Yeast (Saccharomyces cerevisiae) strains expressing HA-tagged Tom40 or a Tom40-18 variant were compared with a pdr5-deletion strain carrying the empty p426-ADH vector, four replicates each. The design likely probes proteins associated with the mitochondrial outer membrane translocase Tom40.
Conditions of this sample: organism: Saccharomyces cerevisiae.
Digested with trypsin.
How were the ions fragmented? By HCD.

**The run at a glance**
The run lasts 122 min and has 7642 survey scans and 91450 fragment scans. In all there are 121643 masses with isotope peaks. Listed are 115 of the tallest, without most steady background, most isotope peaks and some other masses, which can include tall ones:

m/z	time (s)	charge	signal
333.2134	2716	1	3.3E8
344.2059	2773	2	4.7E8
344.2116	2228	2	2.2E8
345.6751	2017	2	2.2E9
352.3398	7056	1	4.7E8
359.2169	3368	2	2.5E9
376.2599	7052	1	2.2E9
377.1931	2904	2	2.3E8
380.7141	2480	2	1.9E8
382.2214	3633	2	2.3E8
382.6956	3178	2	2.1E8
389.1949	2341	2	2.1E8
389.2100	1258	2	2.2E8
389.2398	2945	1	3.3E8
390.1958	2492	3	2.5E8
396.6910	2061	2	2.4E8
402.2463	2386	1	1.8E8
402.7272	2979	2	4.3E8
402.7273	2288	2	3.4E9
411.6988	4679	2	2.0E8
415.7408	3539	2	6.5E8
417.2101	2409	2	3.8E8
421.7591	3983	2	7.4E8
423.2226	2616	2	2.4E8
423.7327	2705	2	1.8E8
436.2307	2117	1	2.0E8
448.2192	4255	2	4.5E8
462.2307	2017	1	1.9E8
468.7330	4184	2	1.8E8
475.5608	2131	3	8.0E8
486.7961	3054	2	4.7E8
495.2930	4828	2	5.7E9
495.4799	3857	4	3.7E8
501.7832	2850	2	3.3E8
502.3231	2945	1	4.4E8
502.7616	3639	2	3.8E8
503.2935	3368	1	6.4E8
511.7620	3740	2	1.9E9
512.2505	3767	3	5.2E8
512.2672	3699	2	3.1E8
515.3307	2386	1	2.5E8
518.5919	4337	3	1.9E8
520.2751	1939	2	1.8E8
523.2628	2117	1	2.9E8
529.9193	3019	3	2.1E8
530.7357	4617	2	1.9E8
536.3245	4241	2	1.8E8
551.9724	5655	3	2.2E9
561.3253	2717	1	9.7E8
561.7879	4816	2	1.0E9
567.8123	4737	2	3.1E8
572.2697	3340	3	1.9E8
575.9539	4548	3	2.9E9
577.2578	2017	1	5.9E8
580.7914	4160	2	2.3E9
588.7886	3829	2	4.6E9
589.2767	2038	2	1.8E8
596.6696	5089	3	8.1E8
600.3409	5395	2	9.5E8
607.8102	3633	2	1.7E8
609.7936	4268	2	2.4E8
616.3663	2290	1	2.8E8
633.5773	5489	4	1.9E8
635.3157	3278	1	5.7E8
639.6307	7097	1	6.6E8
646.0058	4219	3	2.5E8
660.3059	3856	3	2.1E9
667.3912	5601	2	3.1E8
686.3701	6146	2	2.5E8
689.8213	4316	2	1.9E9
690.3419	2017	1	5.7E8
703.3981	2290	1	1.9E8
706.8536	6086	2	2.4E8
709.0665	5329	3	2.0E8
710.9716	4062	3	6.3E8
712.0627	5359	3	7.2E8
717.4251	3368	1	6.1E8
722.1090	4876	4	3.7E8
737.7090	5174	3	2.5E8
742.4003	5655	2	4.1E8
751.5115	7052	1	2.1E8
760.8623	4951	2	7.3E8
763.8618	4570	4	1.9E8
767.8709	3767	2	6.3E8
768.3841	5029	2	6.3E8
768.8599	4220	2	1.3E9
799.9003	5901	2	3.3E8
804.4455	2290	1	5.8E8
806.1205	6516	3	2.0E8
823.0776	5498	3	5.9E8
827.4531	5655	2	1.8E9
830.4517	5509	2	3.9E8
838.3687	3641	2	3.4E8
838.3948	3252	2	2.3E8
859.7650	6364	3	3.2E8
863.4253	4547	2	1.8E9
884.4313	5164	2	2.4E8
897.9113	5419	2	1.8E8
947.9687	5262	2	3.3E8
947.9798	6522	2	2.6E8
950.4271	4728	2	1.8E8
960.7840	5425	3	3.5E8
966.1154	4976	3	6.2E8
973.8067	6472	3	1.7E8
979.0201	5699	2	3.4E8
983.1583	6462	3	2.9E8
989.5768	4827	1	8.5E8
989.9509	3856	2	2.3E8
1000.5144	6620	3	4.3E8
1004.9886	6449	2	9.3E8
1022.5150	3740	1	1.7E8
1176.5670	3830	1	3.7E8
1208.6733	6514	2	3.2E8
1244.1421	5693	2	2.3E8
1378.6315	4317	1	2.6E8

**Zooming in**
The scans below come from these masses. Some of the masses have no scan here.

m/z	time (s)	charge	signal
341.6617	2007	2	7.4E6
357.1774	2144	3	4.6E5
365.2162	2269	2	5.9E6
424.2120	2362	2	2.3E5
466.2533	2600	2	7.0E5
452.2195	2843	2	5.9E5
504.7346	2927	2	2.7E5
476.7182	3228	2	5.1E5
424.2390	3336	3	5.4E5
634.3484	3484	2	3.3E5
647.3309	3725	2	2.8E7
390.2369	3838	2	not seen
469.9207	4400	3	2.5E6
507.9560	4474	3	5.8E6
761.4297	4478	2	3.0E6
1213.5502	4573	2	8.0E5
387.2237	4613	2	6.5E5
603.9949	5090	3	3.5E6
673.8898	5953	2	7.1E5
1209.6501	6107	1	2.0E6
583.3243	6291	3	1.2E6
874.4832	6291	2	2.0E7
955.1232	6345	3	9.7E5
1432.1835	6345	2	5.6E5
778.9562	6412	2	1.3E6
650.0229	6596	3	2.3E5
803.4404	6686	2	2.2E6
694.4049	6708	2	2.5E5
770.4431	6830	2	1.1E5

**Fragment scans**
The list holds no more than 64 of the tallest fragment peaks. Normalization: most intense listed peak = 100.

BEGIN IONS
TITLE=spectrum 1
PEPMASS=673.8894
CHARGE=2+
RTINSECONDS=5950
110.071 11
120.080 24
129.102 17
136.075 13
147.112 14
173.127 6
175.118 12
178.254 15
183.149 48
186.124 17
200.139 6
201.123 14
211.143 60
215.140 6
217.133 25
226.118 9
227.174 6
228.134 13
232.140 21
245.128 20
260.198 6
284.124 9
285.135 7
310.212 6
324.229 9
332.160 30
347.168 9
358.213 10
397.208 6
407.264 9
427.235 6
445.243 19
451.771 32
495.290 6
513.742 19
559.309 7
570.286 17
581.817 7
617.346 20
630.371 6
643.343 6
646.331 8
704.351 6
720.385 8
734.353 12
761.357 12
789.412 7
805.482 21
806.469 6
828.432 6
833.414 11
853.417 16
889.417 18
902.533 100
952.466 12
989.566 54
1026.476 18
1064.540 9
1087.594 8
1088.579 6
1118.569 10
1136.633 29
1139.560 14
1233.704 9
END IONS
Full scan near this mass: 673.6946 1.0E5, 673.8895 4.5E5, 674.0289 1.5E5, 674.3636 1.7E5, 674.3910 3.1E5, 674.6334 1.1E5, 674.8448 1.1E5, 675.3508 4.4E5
Ions assigned:
120.080 Imm-F
129.102 y1-H2O
147.112 y1
173.127 internal TV-CO
183.149 a2
201.123 internal TV
211.143 b2
217.133 internal PF-CO
245.128 internal PF
260.198 y2
332.160 internal PFS
358.213 b3
397.208 internal PPTT
407.264 y3
427.235 b4-H2O
445.243 b4
451.771 y8 2+
495.290 y9 2+
617.346 y11 2+
643.343 internal PPTTVF
805.482 y7
902.533 y8
989.566 y9
1087.594 b10
1136.633 y10
1233.704 y11
What it could be:
- LPFSPPTTVFIK [99%]

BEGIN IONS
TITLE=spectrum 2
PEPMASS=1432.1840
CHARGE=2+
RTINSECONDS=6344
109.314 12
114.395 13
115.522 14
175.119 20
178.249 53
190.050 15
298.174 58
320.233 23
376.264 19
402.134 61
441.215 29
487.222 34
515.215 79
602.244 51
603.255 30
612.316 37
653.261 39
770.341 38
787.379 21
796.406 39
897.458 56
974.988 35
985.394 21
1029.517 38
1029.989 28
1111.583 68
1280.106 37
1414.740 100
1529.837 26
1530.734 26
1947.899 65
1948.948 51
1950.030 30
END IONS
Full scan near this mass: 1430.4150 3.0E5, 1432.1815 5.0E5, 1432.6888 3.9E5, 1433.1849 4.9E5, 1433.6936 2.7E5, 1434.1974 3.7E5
Ions assigned:
175.119 y1
190.050 b1
298.174 internal PLS
402.134 b3
441.215 y3
487.222 a4
515.215 b4
602.244 b5
770.341 b7-H2O
796.406 y6
897.458 y7
1029.517 y18-H2O 2+
1029.989 y18-NH3 2+
1111.583 y9
What it could be:
- [Acetyl]-M[Oxidation]DPLSSVQPASYVGFDTITNQIEHR [90%]

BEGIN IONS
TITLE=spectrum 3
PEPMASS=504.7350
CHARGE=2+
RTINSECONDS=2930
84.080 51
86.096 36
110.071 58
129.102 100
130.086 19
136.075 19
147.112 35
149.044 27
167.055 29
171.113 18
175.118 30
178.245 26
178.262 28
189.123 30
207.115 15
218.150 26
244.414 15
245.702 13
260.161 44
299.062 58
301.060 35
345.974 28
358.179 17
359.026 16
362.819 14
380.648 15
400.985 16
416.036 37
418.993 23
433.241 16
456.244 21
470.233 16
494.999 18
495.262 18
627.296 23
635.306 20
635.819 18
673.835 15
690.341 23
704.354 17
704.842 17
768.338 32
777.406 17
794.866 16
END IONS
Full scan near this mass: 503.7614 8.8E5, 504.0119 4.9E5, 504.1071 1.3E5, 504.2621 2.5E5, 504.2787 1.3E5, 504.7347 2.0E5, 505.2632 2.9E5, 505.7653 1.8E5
Ions assigned: -
What it could be: not identified

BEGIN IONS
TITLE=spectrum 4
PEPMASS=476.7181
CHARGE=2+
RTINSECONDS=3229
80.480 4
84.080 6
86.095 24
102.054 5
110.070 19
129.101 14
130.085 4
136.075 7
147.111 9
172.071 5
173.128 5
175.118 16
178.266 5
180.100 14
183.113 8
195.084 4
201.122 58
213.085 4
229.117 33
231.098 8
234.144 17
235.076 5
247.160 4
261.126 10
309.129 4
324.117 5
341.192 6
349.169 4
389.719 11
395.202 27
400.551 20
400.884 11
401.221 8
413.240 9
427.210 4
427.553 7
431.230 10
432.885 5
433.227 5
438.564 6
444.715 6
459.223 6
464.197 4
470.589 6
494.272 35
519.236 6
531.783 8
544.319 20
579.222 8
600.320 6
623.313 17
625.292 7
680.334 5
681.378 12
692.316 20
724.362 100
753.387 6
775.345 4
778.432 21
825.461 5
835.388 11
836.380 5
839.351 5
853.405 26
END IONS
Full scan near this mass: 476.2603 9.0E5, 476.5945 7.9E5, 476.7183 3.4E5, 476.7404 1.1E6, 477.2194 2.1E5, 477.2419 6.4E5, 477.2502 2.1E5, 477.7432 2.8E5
Ions assigned:
84.080 Imm-K-NH3
86.095 Imm-L/I
129.101 y1-H2O
130.085 y1-NH3
147.111 y1
234.144 y2
261.126 b2
349.169 y3
444.715 precursor-CH4SO 2+
464.197 y4
579.222 y5
692.316 y6
775.345 y7-CH4SO
839.351 y7
What it could be:
- LM[Oxidation]IDDDSK [90%]

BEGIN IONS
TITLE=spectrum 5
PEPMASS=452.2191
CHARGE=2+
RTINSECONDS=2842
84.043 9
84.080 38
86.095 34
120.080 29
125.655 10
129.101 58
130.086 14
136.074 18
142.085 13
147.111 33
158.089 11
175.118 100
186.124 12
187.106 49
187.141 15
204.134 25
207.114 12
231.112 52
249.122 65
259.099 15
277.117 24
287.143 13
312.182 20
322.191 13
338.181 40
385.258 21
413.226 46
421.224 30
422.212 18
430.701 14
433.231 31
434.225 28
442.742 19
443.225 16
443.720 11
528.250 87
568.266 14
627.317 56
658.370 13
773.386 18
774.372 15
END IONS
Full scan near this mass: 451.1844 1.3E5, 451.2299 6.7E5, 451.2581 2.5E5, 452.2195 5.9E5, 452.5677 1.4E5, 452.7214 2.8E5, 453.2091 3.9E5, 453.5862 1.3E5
Ions assigned:
84.043 Imm-E-H2O
120.080 Imm-F
175.118 y1
249.122 a2
277.117 b2
312.182 y2
413.226 y3
528.250 y4
627.317 y5
What it could be:
- EFVDTHR [98%]

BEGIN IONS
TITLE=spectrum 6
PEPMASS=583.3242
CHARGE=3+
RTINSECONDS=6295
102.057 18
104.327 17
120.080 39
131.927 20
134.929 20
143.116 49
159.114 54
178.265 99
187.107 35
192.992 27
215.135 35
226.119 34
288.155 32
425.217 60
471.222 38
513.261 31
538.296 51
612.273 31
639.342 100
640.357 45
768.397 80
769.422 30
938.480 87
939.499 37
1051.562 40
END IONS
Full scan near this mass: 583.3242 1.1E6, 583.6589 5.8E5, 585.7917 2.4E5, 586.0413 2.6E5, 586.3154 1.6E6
Ions assigned:
159.114 a2
187.107 b2
226.119 internal PQ
288.155 b3
425.217 y3
513.261 b5
538.296 y4
639.342 y5
768.397 y6
938.480 y8
1051.562 y9
What it could be:
- SVTPQLALGLETLYSR [99%]

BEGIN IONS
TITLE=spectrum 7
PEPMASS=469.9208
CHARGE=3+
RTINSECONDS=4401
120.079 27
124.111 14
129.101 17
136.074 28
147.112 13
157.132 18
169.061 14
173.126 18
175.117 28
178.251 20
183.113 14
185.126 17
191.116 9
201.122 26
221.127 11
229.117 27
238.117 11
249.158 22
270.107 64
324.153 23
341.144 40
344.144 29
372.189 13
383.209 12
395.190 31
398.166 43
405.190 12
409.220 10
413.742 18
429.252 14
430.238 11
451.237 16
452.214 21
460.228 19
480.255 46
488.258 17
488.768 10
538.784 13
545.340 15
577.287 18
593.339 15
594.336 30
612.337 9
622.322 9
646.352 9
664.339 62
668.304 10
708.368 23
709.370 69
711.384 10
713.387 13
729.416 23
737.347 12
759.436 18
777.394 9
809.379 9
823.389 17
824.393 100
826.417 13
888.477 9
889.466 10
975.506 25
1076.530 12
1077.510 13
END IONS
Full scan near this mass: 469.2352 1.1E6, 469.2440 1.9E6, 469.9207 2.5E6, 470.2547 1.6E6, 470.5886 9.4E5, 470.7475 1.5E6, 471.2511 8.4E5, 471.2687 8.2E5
Ions assigned:
120.079 Imm-F
157.132 a2
175.117 y1
185.126 b2
488.258 y8 2+
538.784 y9 2+
545.340 y4
759.436 y6
888.477 y7
975.506 y8
What it could be:
- LAFTSEDVEIKR [90%]

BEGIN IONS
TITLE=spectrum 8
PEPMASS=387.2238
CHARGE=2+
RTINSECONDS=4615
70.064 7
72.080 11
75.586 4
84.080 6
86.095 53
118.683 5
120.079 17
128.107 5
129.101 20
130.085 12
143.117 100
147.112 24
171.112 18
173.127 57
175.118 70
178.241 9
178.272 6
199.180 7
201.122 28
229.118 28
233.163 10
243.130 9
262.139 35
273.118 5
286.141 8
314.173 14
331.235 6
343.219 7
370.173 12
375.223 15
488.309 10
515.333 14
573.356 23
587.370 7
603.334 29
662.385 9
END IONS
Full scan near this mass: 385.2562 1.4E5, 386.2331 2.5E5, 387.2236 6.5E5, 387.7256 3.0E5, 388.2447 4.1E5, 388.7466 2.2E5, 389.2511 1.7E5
Ions assigned:
84.080 Imm-K-NH3
86.095 Imm-L/I
129.101 y1-H2O
130.085 y1-NH3
143.117 a2
147.112 y1
171.112 b2
201.122 internal ID-CO
229.118 internal ID
262.139 y2
286.141 b3
375.223 y3
488.309 y4
603.334 y5
What it could be:
- GIDLLDK [80%]
- something else [20%]

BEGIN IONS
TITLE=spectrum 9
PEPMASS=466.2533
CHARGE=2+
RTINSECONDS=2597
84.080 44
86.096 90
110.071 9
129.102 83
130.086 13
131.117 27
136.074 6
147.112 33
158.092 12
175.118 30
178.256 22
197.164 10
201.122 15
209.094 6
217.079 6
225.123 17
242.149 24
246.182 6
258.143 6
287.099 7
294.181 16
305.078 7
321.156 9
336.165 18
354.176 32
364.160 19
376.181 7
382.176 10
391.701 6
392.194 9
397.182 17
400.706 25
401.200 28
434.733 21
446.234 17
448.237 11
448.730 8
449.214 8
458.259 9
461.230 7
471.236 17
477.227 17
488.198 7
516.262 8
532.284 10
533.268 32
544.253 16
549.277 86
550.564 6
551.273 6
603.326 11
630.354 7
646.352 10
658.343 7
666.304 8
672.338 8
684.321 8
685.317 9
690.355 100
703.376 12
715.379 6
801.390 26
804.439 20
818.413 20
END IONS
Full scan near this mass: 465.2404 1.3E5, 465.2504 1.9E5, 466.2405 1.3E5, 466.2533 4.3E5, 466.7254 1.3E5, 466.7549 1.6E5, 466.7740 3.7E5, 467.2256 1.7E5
Ions assigned:
84.080 Imm-K-NH3
86.096 Imm-L/I
110.071 Imm-H
129.102 y1-H2O
130.086 y1-NH3
147.112 y1
225.123 b2-NH3
242.149 b2
294.181 y2
397.182 internal SATH
400.706 y7-H2O 2+
401.200 y7-NH3 2+
532.284 y4
603.326 y5
672.338 y6-H2O
690.355 y6
801.390 y7-NH3
818.413 y7
What it could be:
- IQSATHFK [99%]

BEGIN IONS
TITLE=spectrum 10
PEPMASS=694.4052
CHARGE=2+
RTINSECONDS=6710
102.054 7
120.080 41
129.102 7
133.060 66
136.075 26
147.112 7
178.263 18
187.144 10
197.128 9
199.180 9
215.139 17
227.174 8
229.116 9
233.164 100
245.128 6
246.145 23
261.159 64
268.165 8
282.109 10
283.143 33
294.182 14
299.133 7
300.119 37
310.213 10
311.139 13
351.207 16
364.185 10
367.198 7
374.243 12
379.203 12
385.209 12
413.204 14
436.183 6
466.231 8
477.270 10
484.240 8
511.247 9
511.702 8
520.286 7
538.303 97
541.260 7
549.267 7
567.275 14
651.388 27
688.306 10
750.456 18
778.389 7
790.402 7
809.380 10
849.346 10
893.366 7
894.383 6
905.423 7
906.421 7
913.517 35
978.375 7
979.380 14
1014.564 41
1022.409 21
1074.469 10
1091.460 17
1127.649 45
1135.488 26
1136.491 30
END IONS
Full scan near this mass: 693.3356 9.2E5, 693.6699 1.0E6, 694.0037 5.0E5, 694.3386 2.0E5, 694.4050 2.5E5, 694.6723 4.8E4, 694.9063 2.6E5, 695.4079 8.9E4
Ions assigned:
120.080 Imm-F
129.102 y1-H2O
136.075 Imm-Y
147.112 y1
187.144 internal LT-CO
197.128 internal LT-H2O
199.180 internal IL-CO
215.139 internal LT
227.174 internal IL
233.164 a2
245.128 internal PF
261.159 b2
294.182 y2
310.213 internal VLP
364.185 internal TYV
374.243 b3
477.270 internal LTYV
538.303 y4
651.388 y5
750.456 y6
913.517 y7
1014.564 y8
1127.649 y9
What it could be:
- FILTYVLPFFK [99%]

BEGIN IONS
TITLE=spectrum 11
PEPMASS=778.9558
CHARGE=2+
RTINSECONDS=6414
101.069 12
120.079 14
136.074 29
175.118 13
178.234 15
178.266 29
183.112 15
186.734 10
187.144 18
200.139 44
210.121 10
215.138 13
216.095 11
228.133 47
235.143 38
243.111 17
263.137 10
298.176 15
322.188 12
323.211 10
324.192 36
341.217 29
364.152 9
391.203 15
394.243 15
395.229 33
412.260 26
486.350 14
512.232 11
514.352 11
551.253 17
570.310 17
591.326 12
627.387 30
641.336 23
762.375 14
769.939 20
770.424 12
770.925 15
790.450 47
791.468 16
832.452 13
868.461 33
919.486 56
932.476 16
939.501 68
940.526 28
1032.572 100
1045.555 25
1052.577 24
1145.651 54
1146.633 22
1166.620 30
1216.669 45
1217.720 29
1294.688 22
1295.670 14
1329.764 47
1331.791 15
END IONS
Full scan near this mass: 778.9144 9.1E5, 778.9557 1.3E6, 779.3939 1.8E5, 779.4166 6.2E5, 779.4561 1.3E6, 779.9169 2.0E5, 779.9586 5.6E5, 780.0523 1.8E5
Ions assigned:
136.074 Imm-Y
175.118 y1
200.139 a2
210.121 b2-H2O
228.133 b2
323.211 b3-H2O
324.192 b3-NH3
341.217 b3
394.243 b4-H2O
395.229 b4-NH3
412.260 b4
627.387 y5
769.939 precursor-H2O 2+
790.450 y6
919.486 y7
1032.572 y8
1145.651 y9
1329.764 y11
What it could be:
- QVLAILEYPEILR [99%]

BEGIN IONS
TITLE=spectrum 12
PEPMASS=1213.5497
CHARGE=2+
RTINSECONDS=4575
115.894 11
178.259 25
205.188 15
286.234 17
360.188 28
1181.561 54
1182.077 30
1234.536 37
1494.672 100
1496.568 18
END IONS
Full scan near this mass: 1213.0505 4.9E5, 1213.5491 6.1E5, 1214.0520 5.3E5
Ions assigned:
1234.536 y12
1494.672 y14
What it could be:
- YM[Oxidation]DTYLKPYPGHYFTGDGAGR picked at isotope +1 [60%]
- something else [40%]

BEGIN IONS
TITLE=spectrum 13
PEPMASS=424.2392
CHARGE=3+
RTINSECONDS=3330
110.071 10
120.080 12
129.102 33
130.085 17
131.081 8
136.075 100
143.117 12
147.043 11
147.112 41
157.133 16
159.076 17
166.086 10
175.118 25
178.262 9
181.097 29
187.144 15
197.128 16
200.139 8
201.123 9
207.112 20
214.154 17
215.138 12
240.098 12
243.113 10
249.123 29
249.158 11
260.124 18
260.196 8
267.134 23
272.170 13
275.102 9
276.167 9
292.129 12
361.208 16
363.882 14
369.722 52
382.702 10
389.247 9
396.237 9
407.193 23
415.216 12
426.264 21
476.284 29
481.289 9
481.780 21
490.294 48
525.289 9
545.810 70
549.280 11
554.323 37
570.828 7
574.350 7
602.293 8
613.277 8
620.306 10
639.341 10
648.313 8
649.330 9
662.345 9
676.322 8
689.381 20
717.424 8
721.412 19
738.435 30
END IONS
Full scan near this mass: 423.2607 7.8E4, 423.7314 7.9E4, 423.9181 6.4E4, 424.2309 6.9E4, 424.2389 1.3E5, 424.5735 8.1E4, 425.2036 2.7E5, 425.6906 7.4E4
Ions assigned:
136.075 Imm-Y
175.118 y1
197.128 internal PV
272.170 y2
275.102 b2-NH3
292.129 b2
361.208 y6-NH3 2+
369.722 y6 2+
426.264 y7 2+
481.780 y8-NH3 2+
490.294 y8 2+
525.289 y4-NH3
545.810 y9-NH3 2+
554.323 y9 2+
721.412 y6-NH3
738.435 y6
What it could be:
- YQQLPVNRPR [99%]

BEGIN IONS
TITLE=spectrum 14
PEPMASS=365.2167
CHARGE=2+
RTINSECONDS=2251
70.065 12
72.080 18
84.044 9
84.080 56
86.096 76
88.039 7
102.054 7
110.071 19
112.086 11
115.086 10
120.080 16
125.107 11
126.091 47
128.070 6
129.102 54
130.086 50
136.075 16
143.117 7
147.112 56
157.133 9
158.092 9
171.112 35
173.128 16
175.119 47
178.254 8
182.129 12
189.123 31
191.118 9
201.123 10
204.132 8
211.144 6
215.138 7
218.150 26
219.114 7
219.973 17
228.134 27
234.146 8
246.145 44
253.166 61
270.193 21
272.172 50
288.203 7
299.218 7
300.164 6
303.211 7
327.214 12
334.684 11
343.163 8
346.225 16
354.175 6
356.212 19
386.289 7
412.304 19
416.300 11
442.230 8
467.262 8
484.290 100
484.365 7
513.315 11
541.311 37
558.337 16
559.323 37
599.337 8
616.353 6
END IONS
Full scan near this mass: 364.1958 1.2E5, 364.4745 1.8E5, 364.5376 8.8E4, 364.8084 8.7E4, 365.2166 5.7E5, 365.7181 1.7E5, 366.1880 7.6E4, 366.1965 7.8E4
Ions assigned:
72.080 Imm-V
86.096 Imm-L/I
88.039 Imm-D
112.086 Imm-R-NH3
143.117 a2
158.092 y1-NH3
171.112 b2
175.119 y1
228.134 b3
270.193 y2-H2O
288.203 y2
343.163 b4
356.212 precursor-H2O 2+
442.230 b5
484.290 y4-H2O
541.311 y5-H2O
559.323 y5
What it could be:
- AVGDVLR [80%]
- VASSPLR [5%]

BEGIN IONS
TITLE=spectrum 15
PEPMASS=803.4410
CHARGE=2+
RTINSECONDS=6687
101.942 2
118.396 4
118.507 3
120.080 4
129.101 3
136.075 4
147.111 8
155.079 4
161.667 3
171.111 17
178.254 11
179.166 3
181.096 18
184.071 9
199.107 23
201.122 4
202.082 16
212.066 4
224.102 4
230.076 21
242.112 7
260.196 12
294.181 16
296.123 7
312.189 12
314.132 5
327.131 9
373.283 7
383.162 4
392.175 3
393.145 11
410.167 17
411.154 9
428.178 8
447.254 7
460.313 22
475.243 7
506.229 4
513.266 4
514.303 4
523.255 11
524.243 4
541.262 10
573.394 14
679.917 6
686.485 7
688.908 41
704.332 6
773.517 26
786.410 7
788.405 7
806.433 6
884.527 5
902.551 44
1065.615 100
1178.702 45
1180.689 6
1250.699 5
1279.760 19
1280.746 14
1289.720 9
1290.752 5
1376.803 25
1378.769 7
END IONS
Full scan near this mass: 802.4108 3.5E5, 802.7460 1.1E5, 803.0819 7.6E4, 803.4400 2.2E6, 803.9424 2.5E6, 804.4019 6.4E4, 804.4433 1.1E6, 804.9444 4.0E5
Ions assigned:
129.101 y1-H2O
136.075 Imm-Y
147.111 y1
171.111 internal PT-CO
181.096 internal PT-H2O
199.107 internal PT
201.122 internal SI
202.082 a2
212.066 b2-H2O
230.076 b2
260.196 y2
327.131 b3
373.283 y3
410.167 b4-H2O
411.154 b4-NH3
428.178 b4
460.313 y4
513.266 a5
523.255 b5-H2O
524.243 b5-NH3
541.262 b5
573.394 y5
686.485 y6
688.908 y12 2+
704.332 b6
773.517 y7
902.551 y8
1065.615 y9
1178.702 y10
1279.760 y11
1376.803 y12
What it could be:
- NDPTLYESIISLLK [99%]

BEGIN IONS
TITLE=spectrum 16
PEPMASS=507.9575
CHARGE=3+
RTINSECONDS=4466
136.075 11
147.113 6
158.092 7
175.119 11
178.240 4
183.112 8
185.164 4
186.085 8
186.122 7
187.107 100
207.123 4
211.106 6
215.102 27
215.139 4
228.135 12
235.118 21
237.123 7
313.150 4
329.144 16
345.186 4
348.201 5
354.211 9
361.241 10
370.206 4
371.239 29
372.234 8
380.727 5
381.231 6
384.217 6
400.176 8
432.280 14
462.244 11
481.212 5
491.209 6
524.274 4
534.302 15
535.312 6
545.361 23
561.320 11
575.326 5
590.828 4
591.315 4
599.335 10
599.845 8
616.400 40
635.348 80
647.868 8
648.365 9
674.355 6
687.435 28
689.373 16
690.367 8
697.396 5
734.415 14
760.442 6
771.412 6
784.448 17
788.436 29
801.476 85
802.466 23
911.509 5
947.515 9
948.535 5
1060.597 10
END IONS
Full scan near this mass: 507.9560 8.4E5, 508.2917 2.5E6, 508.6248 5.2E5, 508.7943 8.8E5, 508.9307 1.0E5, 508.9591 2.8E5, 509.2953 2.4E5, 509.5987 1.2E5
Ions assigned:
136.075 Imm-Y
158.092 y1-NH3
175.119 y1
186.122 y3 2+
211.106 b2-NH3
228.135 b2
345.186 b6 2+
348.201 internal PHI
354.211 y3-NH3
371.239 y3
462.244 b4
534.302 y4
575.326 b5
590.828 y10-NH3 2+
599.335 y10 2+
635.348 y5
647.868 y11 2+
648.365 y11 2+ iso1
689.373 b6
734.415 y6
760.442 a7
771.412 b7-NH3
788.436 b7
947.515 y8
1060.597 y9
What it could be:
- LNPHINVVTYPVR [99%]

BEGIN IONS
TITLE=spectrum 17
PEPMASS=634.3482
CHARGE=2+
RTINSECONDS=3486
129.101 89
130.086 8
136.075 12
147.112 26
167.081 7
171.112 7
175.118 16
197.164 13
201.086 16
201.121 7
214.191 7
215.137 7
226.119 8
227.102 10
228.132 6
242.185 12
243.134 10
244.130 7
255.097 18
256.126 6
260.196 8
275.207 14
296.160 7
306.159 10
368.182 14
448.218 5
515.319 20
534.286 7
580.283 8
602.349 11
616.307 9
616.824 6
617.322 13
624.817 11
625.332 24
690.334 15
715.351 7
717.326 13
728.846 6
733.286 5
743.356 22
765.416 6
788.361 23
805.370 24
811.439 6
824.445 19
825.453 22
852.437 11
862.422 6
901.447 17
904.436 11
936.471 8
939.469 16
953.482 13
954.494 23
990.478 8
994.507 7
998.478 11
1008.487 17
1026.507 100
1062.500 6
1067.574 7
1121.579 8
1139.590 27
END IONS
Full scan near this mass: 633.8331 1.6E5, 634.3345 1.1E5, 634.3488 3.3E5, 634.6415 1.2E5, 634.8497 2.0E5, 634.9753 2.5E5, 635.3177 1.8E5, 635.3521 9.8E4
Ions assigned:
129.101 y1-H2O
130.086 y1-NH3
136.075 Imm-Y
147.112 y1
214.191 a2
242.185 b2
256.126 internal PSA
260.196 y2
368.182 b7-H2O 2+
515.319 y5
602.349 y6
625.332 precursor-H2O 2+
765.416 y7
852.437 y8
939.469 y9
990.478 b10-H2O
1008.487 b10
1026.507 y10
1121.579 b11
1139.590 y11
What it could be:
- KISSSYSPSALK [99%]

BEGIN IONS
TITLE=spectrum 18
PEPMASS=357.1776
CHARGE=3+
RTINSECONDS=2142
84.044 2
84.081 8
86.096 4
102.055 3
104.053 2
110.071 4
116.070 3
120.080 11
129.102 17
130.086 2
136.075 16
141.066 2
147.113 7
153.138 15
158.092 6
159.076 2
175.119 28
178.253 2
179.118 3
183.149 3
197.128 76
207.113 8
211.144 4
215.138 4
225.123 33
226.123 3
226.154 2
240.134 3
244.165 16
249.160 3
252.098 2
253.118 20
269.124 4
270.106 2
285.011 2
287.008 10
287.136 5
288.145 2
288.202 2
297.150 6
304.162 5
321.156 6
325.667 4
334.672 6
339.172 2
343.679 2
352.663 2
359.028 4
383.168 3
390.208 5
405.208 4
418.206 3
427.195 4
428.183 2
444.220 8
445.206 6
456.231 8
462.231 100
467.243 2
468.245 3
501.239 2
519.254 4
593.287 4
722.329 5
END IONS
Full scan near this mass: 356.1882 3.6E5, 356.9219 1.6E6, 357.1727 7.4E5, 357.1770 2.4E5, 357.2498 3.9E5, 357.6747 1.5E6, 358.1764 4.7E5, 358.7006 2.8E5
Ions assigned:
84.044 Imm-E-H2O
86.096 Imm-L/I
102.055 Imm-E
110.071 Imm-H
136.075 Imm-Y
158.092 y1-NH3
175.119 y1
207.113 a2
288.145 y5-H2O 2+
297.150 y5 2+
352.663 y6-H2O 2+
418.206 y7 2+
456.231 y4
593.287 y5
722.329 y6
What it could be:
- AYLEHSGHR [75%]
- something else [25%]

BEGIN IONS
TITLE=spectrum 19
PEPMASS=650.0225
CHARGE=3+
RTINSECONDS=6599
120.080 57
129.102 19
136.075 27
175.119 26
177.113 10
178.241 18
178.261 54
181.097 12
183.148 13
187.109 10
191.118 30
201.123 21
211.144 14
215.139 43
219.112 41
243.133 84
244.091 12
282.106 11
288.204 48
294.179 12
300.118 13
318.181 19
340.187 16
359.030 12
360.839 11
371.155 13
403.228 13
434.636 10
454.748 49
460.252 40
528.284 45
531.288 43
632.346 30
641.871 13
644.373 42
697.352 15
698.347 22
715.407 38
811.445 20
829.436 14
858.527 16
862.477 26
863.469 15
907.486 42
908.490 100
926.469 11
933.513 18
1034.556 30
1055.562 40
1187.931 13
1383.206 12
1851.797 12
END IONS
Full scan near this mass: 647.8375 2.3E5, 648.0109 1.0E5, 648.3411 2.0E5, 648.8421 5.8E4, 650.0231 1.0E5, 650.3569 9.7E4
Ions assigned:
120.080 Imm-F
175.119 y1
191.118 a2
219.112 b2
244.091 internal AGD
288.204 y2
318.181 b3
340.187 internal PEL
403.228 y3
460.252 y4
531.288 y5
644.373 y6
715.407 y7
862.477 y8
933.513 y9
1034.556 y10
What it could be:
- AFVASPELVTAFAIAGDLR [99%]

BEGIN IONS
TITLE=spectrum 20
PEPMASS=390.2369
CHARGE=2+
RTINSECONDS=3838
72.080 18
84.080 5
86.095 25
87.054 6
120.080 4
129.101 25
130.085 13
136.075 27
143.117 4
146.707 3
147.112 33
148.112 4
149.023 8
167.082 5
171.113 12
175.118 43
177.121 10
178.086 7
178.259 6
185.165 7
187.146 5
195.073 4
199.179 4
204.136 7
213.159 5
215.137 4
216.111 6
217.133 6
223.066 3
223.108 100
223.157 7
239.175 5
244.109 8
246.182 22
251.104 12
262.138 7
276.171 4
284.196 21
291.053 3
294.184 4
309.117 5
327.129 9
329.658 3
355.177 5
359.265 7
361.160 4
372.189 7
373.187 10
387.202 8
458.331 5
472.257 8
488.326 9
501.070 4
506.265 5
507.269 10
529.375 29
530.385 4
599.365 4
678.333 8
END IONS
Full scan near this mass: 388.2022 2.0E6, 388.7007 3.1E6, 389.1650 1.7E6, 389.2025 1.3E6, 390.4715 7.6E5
Ions assigned:
72.080 Imm-V
84.080 Imm-K-NH3
86.095 Imm-L/I
129.101 y1-H2O
130.085 y1-NH3
136.075 Imm-Y
143.117 internal AV-CO
147.112 y1
171.113 internal AV
185.165 internal VI-CO
213.159 internal VI
223.108 a2
246.182 y2
251.104 b2
284.196 internal AVI
359.265 y3
458.331 y4
529.375 y5
What it could be:
- SYAVIVK [95%]

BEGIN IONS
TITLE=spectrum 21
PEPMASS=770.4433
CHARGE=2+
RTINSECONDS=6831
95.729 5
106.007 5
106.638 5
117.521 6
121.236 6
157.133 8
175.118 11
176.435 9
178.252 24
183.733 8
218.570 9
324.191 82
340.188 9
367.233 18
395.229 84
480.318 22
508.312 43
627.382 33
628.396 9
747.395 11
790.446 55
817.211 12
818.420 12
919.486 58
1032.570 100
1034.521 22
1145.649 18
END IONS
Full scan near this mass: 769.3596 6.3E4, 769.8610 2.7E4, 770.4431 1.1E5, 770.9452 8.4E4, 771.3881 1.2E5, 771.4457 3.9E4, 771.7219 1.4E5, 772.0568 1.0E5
Against scan 11, this peptide measures about 17.02 Da lighter. Shared peaks include that scan's y1, y5, y6, y7, y8 and y9. Moved by the same mass: that scan's b3 to 324.191, b4 to 395.229.
Ions assigned:
175.118 y1
324.191 b3
340.188 internal PEI
367.233 a4
395.229 b4
480.318 a5
508.312 b5
627.382 y5
790.446 y6
919.486 y7
1032.570 y8
1145.649 y9
What it could be:
- [Gln->pyro-Glu]-QVLAILEYPEILR [99%]

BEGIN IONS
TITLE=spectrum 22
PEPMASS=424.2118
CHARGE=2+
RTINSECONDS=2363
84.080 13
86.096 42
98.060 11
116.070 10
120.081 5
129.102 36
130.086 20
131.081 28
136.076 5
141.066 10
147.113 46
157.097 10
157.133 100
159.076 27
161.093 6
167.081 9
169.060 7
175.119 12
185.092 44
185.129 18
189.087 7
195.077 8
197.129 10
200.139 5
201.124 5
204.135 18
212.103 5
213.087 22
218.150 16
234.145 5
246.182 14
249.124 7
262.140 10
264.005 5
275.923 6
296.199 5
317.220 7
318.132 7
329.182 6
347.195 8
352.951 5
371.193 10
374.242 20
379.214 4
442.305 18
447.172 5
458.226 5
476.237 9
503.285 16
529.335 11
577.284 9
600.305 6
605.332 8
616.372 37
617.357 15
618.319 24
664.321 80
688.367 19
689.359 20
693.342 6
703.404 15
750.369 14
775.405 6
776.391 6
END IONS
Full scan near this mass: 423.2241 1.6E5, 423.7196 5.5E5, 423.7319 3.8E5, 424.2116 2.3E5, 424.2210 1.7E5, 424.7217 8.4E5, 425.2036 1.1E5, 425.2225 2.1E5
Ions assigned:
84.080 Imm-K-NH3
86.096 Imm-L/I
129.102 y1-H2O
130.086 y1-NH3
131.081 a2
141.066 b2-H2O
147.113 y1
159.076 b2
204.135 y2
212.103 b3-H2O
317.220 y3
374.242 y4
503.285 y5
600.305 y6-H2O
618.319 y6
689.359 y7
776.391 y8
What it could be:
- ASAN[Deamidated]EGLGK [99%]

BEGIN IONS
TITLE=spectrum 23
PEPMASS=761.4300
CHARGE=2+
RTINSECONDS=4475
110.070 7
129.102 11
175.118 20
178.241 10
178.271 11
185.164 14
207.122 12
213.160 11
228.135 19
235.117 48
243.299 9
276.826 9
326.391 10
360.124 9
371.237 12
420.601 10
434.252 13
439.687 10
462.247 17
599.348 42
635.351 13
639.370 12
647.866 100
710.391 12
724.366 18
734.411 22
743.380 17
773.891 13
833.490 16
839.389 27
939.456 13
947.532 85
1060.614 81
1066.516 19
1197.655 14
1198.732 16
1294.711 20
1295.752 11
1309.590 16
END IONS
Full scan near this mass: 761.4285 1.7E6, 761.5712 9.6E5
The same neutral mass as scan 16, in a different charge state and at about the same time. The peaks in common include that scan's y1, y3, y5, y6, y8, y9, y10 2+ and y11 2+.
Ions assigned:
110.070 Imm-H
175.118 y1
207.122 internal PH-CO
228.135 b2
235.117 internal PH
371.237 y3
434.252 a4
462.247 b4
599.348 y10 2+
635.351 y5
647.866 y11 2+
734.411 y6
833.490 y7
947.532 y8
1060.614 y9
1197.655 y10
1294.711 y11
What it could be:
- LNPHINVVTYPVR [99%]

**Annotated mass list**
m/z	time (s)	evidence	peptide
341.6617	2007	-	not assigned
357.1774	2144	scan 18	AYLEHSGHR (uncertain)
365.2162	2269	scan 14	AVGDVLR (uncertain)
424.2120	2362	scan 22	ASAN[Deamidated]EGLGK
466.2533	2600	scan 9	IQSATHFK
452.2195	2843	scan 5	EFVDTHR
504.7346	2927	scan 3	not assigned
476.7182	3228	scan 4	LM[Oxidation]IDDDSK
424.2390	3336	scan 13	YQQLPVNRPR
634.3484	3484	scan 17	KISSSYSPSALK
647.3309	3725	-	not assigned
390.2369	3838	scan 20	SYAVIVK
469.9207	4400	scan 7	LAFTSEDVEIKR
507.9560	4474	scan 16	LNPHINVVTYPVR
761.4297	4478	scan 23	LNPHINVVTYPVR
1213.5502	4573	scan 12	YM[Oxidation]DTYLKPYPGHYFTGDGAGR picked at isotope +1 (uncertain)
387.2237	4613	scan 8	GIDLLDK (uncertain)
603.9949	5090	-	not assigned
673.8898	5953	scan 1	LPFSPPTTVFIK
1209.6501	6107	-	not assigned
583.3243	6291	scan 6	SVTPQLALGLETLYSR
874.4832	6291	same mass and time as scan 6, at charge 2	SVTPQLALGLETLYSR
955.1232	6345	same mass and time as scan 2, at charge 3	[Acetyl]-M[Oxidation]DPLSSVQPASYVGFDTITNQIEHR
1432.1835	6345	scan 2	[Acetyl]-M[Oxidation]DPLSSVQPASYVGFDTITNQIEHR
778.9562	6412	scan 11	QVLAILEYPEILR
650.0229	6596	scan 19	AFVASPELVTAFAIAGDLR
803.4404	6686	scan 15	NDPTLYESIISLLK
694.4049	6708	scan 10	FILTYVLPFFK
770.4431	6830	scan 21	[Gln->pyro-Glu]-QVLAILEYPEILR